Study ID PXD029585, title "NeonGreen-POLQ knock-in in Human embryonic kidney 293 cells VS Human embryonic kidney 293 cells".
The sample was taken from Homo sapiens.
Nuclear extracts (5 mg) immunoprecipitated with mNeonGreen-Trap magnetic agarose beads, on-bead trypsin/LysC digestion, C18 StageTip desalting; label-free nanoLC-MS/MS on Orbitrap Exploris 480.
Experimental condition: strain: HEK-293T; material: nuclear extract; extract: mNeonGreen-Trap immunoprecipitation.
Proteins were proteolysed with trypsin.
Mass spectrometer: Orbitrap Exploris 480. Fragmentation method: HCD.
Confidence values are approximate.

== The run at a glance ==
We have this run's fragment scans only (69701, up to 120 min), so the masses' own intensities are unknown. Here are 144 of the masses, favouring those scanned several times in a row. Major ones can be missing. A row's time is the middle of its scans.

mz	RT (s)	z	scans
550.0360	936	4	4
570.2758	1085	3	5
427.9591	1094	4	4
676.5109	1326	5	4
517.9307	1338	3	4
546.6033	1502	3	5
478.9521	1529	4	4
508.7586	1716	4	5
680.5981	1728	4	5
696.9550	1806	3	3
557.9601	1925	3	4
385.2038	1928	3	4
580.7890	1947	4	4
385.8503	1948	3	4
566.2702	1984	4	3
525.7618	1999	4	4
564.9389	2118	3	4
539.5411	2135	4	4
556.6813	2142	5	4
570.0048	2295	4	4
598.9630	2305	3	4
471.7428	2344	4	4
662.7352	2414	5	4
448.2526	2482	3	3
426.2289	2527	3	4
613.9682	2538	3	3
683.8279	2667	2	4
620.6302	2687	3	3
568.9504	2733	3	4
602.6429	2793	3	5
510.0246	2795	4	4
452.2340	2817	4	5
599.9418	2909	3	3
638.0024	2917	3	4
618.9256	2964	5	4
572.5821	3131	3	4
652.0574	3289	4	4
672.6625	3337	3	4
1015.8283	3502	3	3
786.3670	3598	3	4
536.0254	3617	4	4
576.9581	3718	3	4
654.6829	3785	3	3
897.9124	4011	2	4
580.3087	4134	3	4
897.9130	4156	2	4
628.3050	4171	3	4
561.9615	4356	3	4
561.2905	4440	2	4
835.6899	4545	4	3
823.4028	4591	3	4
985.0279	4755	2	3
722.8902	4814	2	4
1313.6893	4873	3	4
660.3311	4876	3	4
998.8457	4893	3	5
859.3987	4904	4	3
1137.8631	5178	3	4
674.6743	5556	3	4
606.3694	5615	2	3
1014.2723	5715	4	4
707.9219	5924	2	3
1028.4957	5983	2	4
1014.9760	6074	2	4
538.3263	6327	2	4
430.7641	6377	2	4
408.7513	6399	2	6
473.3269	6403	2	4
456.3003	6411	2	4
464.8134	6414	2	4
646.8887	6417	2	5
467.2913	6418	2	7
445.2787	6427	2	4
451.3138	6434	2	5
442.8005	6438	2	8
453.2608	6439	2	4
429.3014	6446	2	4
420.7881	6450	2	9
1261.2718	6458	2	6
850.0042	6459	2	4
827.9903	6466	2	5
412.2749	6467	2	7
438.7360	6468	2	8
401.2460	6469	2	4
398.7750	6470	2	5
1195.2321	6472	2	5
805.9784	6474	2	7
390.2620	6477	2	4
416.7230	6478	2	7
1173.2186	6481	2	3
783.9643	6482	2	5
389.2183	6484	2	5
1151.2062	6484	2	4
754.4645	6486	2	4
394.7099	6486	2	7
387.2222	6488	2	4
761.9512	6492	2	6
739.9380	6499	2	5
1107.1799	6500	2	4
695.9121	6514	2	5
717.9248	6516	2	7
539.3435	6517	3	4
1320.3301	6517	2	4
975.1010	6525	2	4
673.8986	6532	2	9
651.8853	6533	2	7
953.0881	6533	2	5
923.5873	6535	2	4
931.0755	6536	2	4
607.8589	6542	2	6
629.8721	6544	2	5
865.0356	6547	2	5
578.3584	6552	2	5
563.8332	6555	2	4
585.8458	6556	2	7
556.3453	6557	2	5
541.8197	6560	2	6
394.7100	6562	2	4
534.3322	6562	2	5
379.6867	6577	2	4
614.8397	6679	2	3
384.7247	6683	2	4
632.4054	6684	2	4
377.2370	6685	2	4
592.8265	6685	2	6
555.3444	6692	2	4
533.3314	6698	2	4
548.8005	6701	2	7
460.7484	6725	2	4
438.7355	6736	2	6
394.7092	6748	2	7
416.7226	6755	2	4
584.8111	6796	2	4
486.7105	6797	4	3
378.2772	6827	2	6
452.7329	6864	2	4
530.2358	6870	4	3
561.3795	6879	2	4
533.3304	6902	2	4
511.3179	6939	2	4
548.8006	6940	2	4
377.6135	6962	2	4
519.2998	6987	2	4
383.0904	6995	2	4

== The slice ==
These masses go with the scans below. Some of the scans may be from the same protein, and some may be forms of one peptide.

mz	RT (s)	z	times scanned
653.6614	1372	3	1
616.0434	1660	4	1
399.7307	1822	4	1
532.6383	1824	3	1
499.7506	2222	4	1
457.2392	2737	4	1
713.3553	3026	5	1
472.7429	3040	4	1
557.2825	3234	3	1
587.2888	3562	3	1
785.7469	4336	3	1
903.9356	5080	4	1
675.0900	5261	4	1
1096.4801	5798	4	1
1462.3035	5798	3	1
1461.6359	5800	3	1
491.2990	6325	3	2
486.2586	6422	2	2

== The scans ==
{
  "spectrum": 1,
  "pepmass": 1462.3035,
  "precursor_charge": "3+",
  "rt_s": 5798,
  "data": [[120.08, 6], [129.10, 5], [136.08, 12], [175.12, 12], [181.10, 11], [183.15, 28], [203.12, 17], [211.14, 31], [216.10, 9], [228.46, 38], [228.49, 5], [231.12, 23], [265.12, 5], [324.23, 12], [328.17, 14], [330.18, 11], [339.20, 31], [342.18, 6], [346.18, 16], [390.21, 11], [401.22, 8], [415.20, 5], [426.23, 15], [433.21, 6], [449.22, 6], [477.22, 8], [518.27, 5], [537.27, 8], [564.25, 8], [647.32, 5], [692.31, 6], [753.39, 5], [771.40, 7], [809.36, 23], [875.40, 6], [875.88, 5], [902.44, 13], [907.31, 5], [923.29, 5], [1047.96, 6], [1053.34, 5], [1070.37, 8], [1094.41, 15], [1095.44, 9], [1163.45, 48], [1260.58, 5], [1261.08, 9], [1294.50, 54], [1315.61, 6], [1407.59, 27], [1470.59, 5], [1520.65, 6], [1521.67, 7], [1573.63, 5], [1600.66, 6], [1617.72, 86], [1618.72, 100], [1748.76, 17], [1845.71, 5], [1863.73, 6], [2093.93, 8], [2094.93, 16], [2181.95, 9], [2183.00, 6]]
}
Peptide call: MVVATYTCDQCGAETYQPIQSPTFMPLIMCPSQECQTNR - high
Matched peaks: 231.12 [b2+], 203.12 [a2+], 136.08 [immonium Y], 175.12 [y1+], 390.21 [y3+], 330.18 [b3+], 1095.44 [b10-NH3+], 1261.08 [y22++], 401.22 [b4+], 1521.67 [y26++], 120.08 [immonium F], 2183.00 [y19+], 1573.63 [b15+], 647.32 [b6-H2O+], 875.88 [y15++], 518.27 [y4+]

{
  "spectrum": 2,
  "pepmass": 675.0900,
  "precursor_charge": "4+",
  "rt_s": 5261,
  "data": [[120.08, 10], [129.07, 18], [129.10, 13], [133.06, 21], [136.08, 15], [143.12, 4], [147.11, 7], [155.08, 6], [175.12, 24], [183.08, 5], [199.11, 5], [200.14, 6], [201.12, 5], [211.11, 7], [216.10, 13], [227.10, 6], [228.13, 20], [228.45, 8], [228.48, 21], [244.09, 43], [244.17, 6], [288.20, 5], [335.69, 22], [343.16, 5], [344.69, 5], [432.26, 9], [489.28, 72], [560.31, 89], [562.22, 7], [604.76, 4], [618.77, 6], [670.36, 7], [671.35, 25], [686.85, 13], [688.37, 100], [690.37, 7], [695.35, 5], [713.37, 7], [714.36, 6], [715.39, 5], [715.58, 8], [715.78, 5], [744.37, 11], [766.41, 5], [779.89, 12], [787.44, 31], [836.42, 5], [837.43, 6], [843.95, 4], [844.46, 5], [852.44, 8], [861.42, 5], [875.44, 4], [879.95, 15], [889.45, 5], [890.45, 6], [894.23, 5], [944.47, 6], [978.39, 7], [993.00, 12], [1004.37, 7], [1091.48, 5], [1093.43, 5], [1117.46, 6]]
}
Peptide call: EKQPMVPESLADYITAAYVEMRR - high
Matched peaks: 175.12 [y1+], 879.95 [y15++], 136.08 [immonium Y], 686.85 [y11++], 779.89 [y13++], 993.00 [y17++], 744.37 [y12++], 690.37 [y5+], 713.37 [b6+], 944.47 [y16++], 836.42 [y14++], 695.35 [y18+++]

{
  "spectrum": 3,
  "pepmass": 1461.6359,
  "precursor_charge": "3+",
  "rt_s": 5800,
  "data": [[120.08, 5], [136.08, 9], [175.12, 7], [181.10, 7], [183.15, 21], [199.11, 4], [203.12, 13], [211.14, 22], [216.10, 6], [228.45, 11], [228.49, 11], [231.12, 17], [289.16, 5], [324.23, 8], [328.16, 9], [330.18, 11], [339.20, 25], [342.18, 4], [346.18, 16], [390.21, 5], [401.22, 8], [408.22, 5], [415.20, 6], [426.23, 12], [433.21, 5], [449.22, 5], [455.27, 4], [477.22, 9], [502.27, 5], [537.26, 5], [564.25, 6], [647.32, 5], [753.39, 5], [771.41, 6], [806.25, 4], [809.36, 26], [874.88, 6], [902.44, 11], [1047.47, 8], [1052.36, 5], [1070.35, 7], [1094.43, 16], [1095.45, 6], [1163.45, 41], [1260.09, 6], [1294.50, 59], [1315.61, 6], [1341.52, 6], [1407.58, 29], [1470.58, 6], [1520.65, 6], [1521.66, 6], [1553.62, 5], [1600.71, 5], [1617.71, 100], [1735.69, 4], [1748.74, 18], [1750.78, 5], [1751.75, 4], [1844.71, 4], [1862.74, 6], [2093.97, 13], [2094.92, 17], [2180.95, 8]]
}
Peptide call: MVVATYTCDQCGAETYQPIQSPTFMPLIMCP[Oxidation]S[Dehydrated]QECQTNR - very low or MVVATYTCDQCGAETYQPIQSPTFMPLIM[Oxidation]CPS[Dehydrated]QECQTNR - very low or MVVATYTCDQCGAETYQPIQSPTFMPLIM[Oxidation]CPSQE[Dehydrated]CQTNR - very low
Too few site-determining ions to place the modification firmly.
Matched peaks (top candidate): 1617.71 [y14+], 1294.50 [y11+], 1163.45 [y10+], 1407.58 [y12+], 809.36 [y14++], 339.20 [internal QPI], 211.14 [internal PI], 183.15 [internal PI-CO], 1748.74 [y15+], 231.12 [b2+], 346.18 [internal PTF], 203.12 [a2+], 426.23 [internal PIQS], 330.18 [b3+], 477.22 [internal PTFM], 136.08 [immonium Y], 328.16 [internal PTF-H2O], 401.22 [b4+], 324.23 [internal PLI], 2180.95 [y19+], 1047.47 [y18++], 175.12 [y1+], 181.10 [internal PT-H2O], 1521.66 [y13+ M+1], 216.10 [internal QS], 1520.65 [y13+], 1260.09 [y22++], 874.88 [y15++], 1095.45 [b10-NH3+], 1315.61 [y23-NH3++], 502.27 [b5+], 647.32 [b6-H2O+], 433.21 [internal SPTF], 1600.71 [y14-NH3+], 120.08 [immonium F], 289.16 [y2+], 390.21 [y3+], 199.11 [internal PT], 455.27 [internal MPLI], 342.18 [internal MPL]

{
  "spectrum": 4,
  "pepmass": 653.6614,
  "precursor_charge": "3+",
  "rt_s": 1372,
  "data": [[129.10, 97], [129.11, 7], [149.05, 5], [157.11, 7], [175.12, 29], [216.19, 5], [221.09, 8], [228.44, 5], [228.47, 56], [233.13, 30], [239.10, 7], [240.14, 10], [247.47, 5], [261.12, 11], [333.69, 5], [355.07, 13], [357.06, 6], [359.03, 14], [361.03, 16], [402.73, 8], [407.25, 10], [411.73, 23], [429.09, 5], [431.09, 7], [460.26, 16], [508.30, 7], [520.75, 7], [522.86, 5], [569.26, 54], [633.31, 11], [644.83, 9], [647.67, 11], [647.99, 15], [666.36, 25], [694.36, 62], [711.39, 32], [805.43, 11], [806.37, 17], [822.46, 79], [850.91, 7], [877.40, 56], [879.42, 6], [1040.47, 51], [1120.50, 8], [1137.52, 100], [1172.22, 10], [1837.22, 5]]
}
Peptide call: RIHTGEKPYQC[Dioxidation]KVCHK - very low or RIHTGEKPYQCKVC[Dioxidation]HK - very low
Too few site-determining ions to place the modification firmly.
Matched peaks (top candidate): 1137.52 [y9+], 129.10 [y1-H2O+], 822.46 [b7+], 694.36 [b6+], 877.40 [y7+], 569.26 [y9++], 1040.47 [y8+], 233.13 [internal PY-CO], 411.73 [b7++], 460.26 [b8++], 647.99 [p-NH3+++], 805.43 [b7-NH3+], 261.12 [internal PY], 633.31 [y10++], 647.67 [p-H2O+++], 407.25 [b3+], 402.73 [b7-H2O++], 1120.50 [y9-NH3+], 129.11 [a1+], 508.30 [b4+]

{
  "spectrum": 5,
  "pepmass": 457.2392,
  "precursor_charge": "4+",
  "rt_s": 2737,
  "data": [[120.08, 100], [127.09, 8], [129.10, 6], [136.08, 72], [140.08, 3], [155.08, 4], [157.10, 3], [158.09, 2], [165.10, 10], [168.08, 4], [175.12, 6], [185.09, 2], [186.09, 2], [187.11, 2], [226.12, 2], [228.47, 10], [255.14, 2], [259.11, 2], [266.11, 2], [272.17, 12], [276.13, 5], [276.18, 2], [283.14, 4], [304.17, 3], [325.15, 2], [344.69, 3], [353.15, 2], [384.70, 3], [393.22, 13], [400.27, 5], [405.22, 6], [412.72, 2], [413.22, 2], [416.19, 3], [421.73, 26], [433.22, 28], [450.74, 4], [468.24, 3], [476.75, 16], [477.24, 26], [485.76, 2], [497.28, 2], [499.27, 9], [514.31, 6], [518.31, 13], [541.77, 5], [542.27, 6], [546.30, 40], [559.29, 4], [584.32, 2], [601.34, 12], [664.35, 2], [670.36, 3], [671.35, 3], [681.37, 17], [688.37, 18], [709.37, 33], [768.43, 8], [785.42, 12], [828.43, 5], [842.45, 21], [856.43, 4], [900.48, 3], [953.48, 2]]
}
Peptide call: RFELYFQGPSSNKPR - very high
Matched peaks: 120.08 [immonium F], 136.08 [immonium Y], 546.30 [b4+], 709.37 [b5+], 433.22 [b3+], 421.73 [y8++], 477.24 [y9-NH3++], 842.45 [y8+], 688.37 [y6+], 681.37 [a5+], 476.75 [y9-H2O++], 518.31 [a4+], 393.22 [y7++], 272.17 [y2+], 785.42 [y7+], 601.34 [y5+], 127.09 [internal GP-CO], 175.12 [y1+], 514.31 [y4+], 405.22 [a3+], 276.13 [internal FQ], 400.27 [y3+], 828.43 [a6+], 283.14 [internal QGP], 559.29 [y10++], 155.08 [internal GP], 856.43 [b6+], 157.10 [internal PS-CO], 344.69 [y6++], 304.17 [b2+], 416.19 [b3-NH3+], 670.36 [y6-H2O+], 384.70 [y7-NH3++], 671.35 [y6-NH3+], 158.09 [y1-NH3+], 255.14 [y2-NH3+], 413.22 [y8-NH3++], 584.32 [y5-NH3+], 185.09 [internal PS], 485.76 [y9++], 412.72 [y8-H2O++], 186.09 [internal QG], 953.48 [y9-NH3+], 497.28 [y4-NH3+], 276.18 [a2+]

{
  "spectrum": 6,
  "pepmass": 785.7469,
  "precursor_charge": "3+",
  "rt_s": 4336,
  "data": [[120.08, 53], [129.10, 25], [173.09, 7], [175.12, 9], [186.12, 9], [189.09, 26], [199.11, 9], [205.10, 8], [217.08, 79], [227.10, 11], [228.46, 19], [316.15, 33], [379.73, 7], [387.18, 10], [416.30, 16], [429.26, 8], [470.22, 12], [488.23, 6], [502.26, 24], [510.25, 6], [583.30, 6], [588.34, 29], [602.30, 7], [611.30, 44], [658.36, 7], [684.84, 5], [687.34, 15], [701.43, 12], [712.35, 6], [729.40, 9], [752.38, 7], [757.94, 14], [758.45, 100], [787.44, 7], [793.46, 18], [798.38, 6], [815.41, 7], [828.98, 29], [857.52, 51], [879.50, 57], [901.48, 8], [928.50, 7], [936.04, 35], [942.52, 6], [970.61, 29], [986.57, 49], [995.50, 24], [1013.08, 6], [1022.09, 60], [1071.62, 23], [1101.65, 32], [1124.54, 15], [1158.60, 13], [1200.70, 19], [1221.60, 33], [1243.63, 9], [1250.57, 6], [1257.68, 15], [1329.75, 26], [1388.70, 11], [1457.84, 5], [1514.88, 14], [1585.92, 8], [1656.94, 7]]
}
Peptide call: KLPAEEFLGEELALQGQPGNSK - low
Matched peaks: 120.08 [immonium F], 129.10 [y1-H2O+], 502.26 [y5+], 995.50 [b19-H2O++], 687.34 [y7+], 1243.63 [b11+], 928.50 [b8+], 787.44 [a7+], 815.41 [b7+], 798.38 [y8-NH3+]

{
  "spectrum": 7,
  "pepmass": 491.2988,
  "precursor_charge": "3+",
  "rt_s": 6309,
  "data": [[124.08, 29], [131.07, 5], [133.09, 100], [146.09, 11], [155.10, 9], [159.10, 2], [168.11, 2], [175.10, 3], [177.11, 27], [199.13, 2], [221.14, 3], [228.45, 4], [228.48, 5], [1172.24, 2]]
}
Peptide call: unknown

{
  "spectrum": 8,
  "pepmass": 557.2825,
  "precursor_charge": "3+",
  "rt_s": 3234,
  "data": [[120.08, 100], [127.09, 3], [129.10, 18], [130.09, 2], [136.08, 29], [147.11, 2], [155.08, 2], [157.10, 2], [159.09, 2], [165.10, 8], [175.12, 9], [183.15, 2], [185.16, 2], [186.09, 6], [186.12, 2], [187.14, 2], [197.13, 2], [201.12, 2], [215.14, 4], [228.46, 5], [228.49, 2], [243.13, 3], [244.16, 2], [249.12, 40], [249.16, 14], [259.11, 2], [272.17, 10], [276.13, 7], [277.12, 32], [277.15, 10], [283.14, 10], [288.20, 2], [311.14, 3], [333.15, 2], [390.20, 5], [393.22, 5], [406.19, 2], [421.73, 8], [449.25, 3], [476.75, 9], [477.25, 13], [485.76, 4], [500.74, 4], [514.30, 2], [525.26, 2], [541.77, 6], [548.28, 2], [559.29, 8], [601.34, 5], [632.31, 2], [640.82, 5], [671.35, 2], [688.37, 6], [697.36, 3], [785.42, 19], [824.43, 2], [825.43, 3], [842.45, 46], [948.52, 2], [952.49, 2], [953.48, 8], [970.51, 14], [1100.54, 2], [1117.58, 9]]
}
Relative to scan 5, this peptide measures about 156.10 Da lighter. Recurring here: scan 5's y5+, y6+, y7+, y7++, y8+, y8++, y9++ and y10++. Moved by the same mass: scan 5's b3+ to 277.12 (b2+ here), b4+ to 390.20 (b3+ here).
Peptide call: FELYFQGPSSNKPR - very high
Matched peaks: 120.08 [immonium F], 842.45 [y8+], 249.12 [a2+], 277.12 [b2+], 136.08 [immonium Y], 785.42 [y7+], 970.51 [y9+], 249.16 [internal LY-CO], 477.25 [y9-NH3++], 277.15 [internal LY], 283.14 [internal YF-CO], 272.17 [y2+], 175.12 [y1+], 1117.58 [y10+], 476.75 [y9-H2O++], 421.73 [y8++], 559.29 [y10++], 953.48 [y9-NH3+], 276.13 [internal FQ], 688.37 [y6+], 640.82 [y11++], 393.22 [y7++], 390.20 [b3+], 601.34 [y5+], 485.76 [y9++], 215.14 [internal EL-CO], 311.14 [internal YF], 243.13 [internal EL], 825.43 [y8-NH3+], 697.36 [y12++], 127.09 [internal GP-CO], 333.15 [internal FQG], 514.30 [y4+], 1100.54 [y10-NH3+], 671.35 [y6-NH3+], 259.11 [b2-H2O+], 155.08 [internal GP], 824.43 [y8-H2O+], 406.19 [internal ELY], 952.49 [y9-H2O+], 632.31 [y11-NH3++]

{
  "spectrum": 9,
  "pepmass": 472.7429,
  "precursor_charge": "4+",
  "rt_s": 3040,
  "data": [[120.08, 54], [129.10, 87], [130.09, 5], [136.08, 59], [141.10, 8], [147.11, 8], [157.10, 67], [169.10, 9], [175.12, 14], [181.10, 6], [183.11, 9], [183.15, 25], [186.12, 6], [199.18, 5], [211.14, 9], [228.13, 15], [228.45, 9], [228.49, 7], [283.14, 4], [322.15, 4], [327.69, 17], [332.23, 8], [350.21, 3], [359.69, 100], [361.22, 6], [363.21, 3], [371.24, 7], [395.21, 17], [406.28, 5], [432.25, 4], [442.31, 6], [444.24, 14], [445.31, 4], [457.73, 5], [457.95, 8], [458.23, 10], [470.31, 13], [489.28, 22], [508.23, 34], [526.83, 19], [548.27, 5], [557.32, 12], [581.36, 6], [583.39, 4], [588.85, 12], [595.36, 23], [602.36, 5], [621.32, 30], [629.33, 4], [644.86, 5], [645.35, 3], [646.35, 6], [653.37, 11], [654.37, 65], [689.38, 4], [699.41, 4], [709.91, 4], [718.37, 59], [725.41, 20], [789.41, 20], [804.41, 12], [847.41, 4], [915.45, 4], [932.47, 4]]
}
Peptide call: KFLQEFYQDDELGKK - very high
Matched peaks: 129.10 [y1-H2O+], 136.08 [immonium Y], 120.08 [immonium F], 804.41 [y7+], 458.23 [y8-NH3++], 332.23 [y3+], 147.11 [y1+], 371.24 [b3-H2O+], 186.12 [b3-H2O++], 130.09 [y1-NH3+], 457.73 [y8-H2O++], 548.27 [y9++], 445.31 [y4+], 932.47 [y8+], 689.38 [y6+], 629.33 [b5-NH3+]

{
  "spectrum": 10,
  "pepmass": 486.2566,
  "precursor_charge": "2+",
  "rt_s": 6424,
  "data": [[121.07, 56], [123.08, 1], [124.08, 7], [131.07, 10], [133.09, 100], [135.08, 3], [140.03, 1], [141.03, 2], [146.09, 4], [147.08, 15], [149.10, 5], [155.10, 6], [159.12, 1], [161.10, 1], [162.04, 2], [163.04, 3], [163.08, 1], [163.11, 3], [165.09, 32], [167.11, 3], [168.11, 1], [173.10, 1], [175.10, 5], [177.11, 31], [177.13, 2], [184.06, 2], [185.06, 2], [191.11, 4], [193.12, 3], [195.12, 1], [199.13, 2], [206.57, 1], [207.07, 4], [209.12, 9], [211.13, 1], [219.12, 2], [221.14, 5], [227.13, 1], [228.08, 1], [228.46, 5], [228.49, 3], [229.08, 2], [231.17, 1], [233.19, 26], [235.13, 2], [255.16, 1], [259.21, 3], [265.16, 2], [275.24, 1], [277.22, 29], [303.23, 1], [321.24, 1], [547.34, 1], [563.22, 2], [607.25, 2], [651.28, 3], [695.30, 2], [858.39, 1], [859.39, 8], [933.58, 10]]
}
Peptide call: not identified

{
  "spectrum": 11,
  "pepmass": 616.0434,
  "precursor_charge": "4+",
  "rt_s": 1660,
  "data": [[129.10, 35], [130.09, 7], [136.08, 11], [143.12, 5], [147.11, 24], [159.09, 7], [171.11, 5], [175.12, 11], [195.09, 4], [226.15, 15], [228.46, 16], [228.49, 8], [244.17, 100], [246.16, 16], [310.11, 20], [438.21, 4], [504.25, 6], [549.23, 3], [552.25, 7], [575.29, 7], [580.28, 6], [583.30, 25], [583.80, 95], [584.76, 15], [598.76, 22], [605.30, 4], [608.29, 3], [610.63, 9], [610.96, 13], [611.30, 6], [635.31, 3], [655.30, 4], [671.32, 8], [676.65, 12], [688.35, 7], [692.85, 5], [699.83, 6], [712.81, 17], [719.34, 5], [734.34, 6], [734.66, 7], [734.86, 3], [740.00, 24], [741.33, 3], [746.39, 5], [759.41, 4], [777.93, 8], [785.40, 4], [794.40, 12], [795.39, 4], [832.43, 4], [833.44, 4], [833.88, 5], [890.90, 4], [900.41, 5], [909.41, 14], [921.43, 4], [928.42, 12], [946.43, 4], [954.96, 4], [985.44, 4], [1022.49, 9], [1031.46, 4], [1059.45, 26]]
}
Peptide call: VANDRDQEMHIDLENKHGDPK - very high
Matched peaks: 244.17 [y2+], 129.10 [y1-H2O+], 1059.45 [b9+], 147.11 [y1+], 740.00 [b19+++], 598.76 [b10++], 310.11 [internal HGD], 712.81 [b12++], 226.15 [y2-H2O+], 928.42 [b8+], 1022.49 [y17-H2O++], 671.32 [b6+], 130.09 [y1-NH3+], 143.12 [a2+], 692.85 [y12-H2O++], 171.11 [b2+], 833.88 [b14++], 900.41 [a8+], 438.21 [internal KHGD], 655.30 [b11++], 946.43 [b16-NH3++], 954.96 [b16++], 1031.46 [a9+], 890.90 [b15++]

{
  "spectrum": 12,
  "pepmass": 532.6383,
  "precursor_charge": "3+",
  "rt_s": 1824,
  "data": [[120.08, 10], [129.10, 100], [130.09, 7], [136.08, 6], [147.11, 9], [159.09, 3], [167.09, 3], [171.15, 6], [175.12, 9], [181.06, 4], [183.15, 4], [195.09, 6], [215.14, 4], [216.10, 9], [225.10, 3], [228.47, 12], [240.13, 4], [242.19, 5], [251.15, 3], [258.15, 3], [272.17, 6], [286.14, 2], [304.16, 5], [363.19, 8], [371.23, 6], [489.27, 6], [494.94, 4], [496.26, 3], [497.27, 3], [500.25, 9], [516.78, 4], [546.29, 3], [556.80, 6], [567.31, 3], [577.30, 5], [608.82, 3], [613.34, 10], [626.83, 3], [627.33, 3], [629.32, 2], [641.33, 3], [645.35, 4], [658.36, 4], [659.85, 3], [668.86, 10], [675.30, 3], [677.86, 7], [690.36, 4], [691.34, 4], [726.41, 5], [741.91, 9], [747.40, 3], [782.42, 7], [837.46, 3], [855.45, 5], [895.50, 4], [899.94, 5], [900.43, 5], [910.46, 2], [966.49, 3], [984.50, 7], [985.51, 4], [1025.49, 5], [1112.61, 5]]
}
Peptide call: LKEIKEELLHSEK - very high
Matched peaks: 129.10 [y1-H2O+], 613.34 [y5+], 668.86 [y11-H2O++], 500.25 [y4+], 147.11 [y1+], 741.91 [y12++], 363.19 [y3+], 984.50 [y8+], 130.09 [y1-NH3+], 677.86 [y11++], 371.23 [b3+], 556.80 [y9++], 855.45 [y7+], 242.19 [b2+], 1112.61 [y9+], 726.41 [y6+], 494.94 [y12+++], 258.15 [y2-H2O+], 966.49 [y8-H2O+], 837.46 [y7-H2O+]

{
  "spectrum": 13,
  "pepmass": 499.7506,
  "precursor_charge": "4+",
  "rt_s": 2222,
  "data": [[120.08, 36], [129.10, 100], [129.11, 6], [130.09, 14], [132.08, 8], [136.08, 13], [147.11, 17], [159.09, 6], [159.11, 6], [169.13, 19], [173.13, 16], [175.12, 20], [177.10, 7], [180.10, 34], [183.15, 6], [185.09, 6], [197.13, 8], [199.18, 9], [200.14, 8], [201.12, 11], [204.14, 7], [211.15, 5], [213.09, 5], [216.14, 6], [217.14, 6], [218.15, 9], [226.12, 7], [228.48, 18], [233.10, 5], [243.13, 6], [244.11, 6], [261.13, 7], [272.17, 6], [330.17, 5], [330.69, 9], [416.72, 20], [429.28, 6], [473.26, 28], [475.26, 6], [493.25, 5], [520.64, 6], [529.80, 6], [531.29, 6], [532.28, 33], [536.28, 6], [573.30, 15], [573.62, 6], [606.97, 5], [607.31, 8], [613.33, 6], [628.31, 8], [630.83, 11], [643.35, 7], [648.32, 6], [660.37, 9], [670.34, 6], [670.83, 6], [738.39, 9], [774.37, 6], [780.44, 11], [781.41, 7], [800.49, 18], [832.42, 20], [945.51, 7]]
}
Peptide call: LM[Oxidation]EMSKDSLLGDKGQTAR - high or LMEM[Oxidation]SKDSLLGDKGQTAR - very low
Too few site-determining ions to place the modification firmly.
Matched peaks (top candidate): 532.28 [y5+], 473.26 [y9++], 832.42 [y8+], 416.72 [y8++], 175.12 [y1+], 630.83 [y12++], 738.39 [y14++], 660.37 [y6+], 330.69 [y6++], 197.13 [b2-CH4SO+], 628.31 [y17+++], 643.35 [y6-NH3+], 261.13 [b2+], 945.51 [y9+], 529.80 [y10++], 129.11 [immonium R], 475.26 [y4+], 536.28 [y15+++]

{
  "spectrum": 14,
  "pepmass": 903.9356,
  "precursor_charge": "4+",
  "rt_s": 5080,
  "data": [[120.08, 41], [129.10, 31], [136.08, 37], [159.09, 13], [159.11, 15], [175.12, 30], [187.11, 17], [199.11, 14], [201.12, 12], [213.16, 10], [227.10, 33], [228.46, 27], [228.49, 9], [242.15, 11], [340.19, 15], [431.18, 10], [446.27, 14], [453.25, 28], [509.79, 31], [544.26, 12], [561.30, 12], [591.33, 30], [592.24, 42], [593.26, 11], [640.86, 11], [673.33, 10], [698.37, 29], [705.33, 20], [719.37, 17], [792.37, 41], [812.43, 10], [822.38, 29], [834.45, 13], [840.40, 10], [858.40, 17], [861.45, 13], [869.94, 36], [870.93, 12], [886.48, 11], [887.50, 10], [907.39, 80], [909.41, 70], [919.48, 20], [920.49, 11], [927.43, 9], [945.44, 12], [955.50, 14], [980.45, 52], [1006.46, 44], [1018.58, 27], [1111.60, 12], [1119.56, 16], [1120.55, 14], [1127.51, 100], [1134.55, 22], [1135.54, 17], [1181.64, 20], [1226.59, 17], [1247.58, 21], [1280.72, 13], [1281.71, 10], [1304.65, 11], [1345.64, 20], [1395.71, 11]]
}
Peptide call: LAHREQVALYVDLDDVAEDDPELVDSICENAR - very high
Matched peaks: 907.39 [y8+], 1006.46 [y9+], 592.24 [y5+], 792.37 [y7+], 136.08 [immonium Y], 869.94 [b15++], 227.10 [internal PE], 509.79 [b9++], 175.12 [y1+], 591.33 [b10++], 698.37 [b12++], 453.25 [b8++], 1018.58 [b9+], 1134.55 [b20++], 1247.58 [b22++], 705.33 [y6+], 1345.64 [y12+], 1181.64 [b10+], 919.48 [b16++], 1119.56 [y10+], 340.19 [internal PEL], 199.11 [internal PE-CO], 1280.72 [b11+], 834.45 [b7+], 201.12 [internal SI], 640.86 [b11++], 213.16 [internal LV], 673.33 [y12++], 812.43 [b14++]

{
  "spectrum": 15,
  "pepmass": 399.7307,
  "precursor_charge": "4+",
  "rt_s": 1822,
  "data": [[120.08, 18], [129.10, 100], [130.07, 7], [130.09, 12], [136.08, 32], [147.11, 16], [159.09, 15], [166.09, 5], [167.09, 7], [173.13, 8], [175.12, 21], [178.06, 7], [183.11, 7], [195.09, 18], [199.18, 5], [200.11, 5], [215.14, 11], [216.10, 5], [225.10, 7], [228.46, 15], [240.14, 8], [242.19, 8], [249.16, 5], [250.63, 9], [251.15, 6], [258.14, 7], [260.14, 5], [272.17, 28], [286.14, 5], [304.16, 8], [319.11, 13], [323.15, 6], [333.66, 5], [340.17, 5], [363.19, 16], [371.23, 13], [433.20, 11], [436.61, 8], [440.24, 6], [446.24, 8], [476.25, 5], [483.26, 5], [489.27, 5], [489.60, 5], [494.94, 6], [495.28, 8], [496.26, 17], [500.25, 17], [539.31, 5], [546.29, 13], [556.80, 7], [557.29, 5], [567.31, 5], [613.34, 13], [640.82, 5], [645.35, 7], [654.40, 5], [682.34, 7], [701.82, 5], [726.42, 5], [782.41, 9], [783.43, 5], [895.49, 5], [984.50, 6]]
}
The same neutral mass as scan 12, at another charge and at about the same time. Recurring here: scan 12's y1+, y3+, y4+, y5+, y6+, y8+, y9++ and y12+++.
Peptide call: LKEIKEELLHSEK - very high
Matched peaks: 129.10 [y1-H2O+], 500.25 [y4+], 147.11 [y1+], 363.19 [y3+], 613.34 [y5+], 371.23 [b3+], 130.09 [y1-NH3+], 250.63 [y4++], 242.19 [b2+], 495.28 [y12+++ M+1], 258.14 [y2-H2O+], 556.80 [y9++], 984.50 [y8+], 494.94 [y12+++], 726.42 [y6+]

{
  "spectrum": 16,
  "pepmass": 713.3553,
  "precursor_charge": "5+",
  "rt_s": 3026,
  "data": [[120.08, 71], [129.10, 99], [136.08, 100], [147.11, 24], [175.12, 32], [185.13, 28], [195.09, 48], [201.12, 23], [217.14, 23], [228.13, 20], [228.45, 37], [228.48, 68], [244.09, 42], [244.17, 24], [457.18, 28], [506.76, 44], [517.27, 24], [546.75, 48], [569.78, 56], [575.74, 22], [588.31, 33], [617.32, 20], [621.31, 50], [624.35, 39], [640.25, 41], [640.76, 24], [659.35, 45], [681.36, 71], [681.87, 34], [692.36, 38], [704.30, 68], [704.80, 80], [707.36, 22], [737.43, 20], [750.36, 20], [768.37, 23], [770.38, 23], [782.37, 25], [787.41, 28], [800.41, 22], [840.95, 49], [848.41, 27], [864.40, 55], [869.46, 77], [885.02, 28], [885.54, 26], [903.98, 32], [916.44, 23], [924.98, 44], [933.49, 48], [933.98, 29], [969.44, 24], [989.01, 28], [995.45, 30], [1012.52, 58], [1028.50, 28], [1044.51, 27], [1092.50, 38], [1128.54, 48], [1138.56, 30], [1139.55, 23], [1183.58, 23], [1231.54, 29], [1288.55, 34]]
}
Peptide call: QETSLSGSQYNINFQQGPSISLHSGLHHRPDK - low
Matched peaks: 136.08 [immonium Y], 129.10 [y1-H2O+], 869.46 [y16++], 120.08 [immonium F], 840.95 [y15++], 933.49 [y17++], 924.98 [y17-NH3++], 692.36 [y12++], 989.01 [y18-NH3++], 147.11 [y1+], 1139.55 [b31+++]
Apparently also in the isolation window: LKNTSEQDQPMGGWEM[Oxidation]IR [z=3] - 175.12 [y1+], 750.36 [y5+], 864.40 [y7+], 916.44 [b8+], 1092.50 [y9+]

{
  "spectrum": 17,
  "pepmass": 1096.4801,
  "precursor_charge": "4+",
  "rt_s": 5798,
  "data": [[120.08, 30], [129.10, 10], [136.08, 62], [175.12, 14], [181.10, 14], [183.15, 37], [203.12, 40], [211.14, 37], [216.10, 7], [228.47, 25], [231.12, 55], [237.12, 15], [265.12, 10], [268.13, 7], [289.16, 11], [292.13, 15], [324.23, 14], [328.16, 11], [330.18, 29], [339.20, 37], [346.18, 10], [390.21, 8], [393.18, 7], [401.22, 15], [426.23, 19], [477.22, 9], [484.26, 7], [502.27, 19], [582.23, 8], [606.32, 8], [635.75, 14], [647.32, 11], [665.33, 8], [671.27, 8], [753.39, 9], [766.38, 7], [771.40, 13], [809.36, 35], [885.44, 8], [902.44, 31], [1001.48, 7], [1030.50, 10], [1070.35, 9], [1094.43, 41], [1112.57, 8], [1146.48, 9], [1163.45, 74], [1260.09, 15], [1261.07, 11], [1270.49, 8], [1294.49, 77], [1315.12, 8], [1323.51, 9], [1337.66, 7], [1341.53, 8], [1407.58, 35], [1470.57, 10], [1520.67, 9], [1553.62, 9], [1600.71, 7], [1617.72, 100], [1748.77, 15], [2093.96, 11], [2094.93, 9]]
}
Peptide call: MVVATYTCDQCGAETYQPIQSPTFMPLIMCP[Oxidation]S[Dehydrated]QECQTNR - very low
Matched peaks: 1617.72 [y14+], 1294.49 [y11+], 1163.45 [y10+], 136.08 [immonium Y], 231.12 [b2+], 203.12 [a2+], 211.14 [internal PI], 183.15 [internal PI-CO], 339.20 [internal QPI], 1407.58 [y12+], 809.36 [y14++], 120.08 [immonium F], 330.18 [b3+], 426.23 [internal PIQS], 502.27 [b5+], 401.22 [b4+], 1748.77 [y15+], 237.12 [internal TY-CO], 292.13 [internal YQ], 1260.09 [y22++], 324.23 [internal PLI], 175.12 [y1+], 289.16 [y2+], 328.16 [internal PTF-H2O], 647.32 [b6-H2O+], 346.18 [internal PTF], 265.12 [internal TY], 1520.67 [y13+], 477.22 [internal PTFM], 1315.12 [y23-H2O++], 665.33 [b6+], 582.23 [y10++], 390.21 [y3+], 216.10 [internal QS], 484.26 [b5-H2O+], 1600.71 [y14-NH3+], 393.18 [internal TYQ], 766.38 [b7+]

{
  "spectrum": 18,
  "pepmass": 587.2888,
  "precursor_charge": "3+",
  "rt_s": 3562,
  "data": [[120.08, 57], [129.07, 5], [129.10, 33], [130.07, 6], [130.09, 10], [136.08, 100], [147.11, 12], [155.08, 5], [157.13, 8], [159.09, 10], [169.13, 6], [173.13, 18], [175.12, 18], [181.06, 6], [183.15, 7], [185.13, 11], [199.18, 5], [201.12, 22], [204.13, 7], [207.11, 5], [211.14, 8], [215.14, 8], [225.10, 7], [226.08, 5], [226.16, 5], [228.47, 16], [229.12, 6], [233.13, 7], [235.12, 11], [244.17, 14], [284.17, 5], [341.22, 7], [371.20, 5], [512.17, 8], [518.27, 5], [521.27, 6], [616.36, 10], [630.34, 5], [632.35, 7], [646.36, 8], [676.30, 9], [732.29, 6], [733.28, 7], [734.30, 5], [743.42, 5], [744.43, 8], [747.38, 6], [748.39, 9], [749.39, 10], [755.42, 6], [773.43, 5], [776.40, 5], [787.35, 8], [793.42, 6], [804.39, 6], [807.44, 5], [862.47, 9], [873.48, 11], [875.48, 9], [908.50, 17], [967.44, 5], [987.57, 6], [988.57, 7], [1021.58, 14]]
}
Peptide call: KFLQEFYQDDELGK - high
Matched peaks: 136.08 [immonium Y], 120.08 [immonium F], 129.10 [y1-H2O+], 147.11 [y1+], 130.09 [y1-NH3+], 646.36 [b5+], 787.35 [y7-NH3+], 204.13 [y2+], 793.42 [b6+], 967.44 [y8+], 776.40 [b6-NH3+]

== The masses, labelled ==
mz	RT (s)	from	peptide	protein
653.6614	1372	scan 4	RIHTGEKPYQC[Dioxidation]KVCHK (only a guess)	ZBTB39, if the peptide is right
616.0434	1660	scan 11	VANDRDQEMHIDLENKHGDPK	CWC22
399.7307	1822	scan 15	LKEIKEELLHSEK	DDX56
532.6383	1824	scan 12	LKEIKEELLHSEK	DDX56
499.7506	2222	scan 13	LM[Oxidation]EMSKDSLLGDKGQTAR (site uncertain)	MCM7
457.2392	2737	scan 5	RFELYFQGPSSNKPR	MCM7
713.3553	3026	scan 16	QETSLSGSQYNINFQQGPSISLHSGLHHRPDK (uncertain)	CCNT2, if the peptide is right
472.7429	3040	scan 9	KFLQEFYQDDELGKK	MCM7
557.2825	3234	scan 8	FELYFQGPSSNKPR	MCM7
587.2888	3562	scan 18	KFLQEFYQDDELGK	MCM7
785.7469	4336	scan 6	KLPAEEFLGEELALQGQPGNSK (uncertain)	ZBTB39, if the peptide is right
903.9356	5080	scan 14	LAHREQVALYVDLDDVAEDDPELVDSICENAR	MCM7
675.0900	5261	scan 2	EKQPMVPESLADYITAAYVEMRR	MCM7
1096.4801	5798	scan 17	MVVATYTCDQCGAETYQPIQSPTFMPLIMCP[Oxidation]S[Dehydrated]QECQTNR (only a guess)	MCM7, if the peptide is right
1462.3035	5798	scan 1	MVVATYTCDQCGAETYQPIQSPTFMPLIMCPSQECQTNR	MCM7
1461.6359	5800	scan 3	MVVATYTCDQCGAETYQPIQSPTFMPLIMCP[Oxidation]S[Dehydrated]QECQTNR (only a guess)	MCM7, if the peptide is right
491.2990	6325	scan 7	unknown	-
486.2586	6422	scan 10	unknown	-

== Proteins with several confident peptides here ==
- Scans 1, 2, 5, 8, 9, 13, 14 and 18: 8 peptides of DNA replication licensing factor MCM7 (MCM7, P33993). These scans cover residues 15-29, 40-71, 133-147, 177-215, 568-590 and 636-653 of its 719 residues. Scans 3 and 17 may belong here too.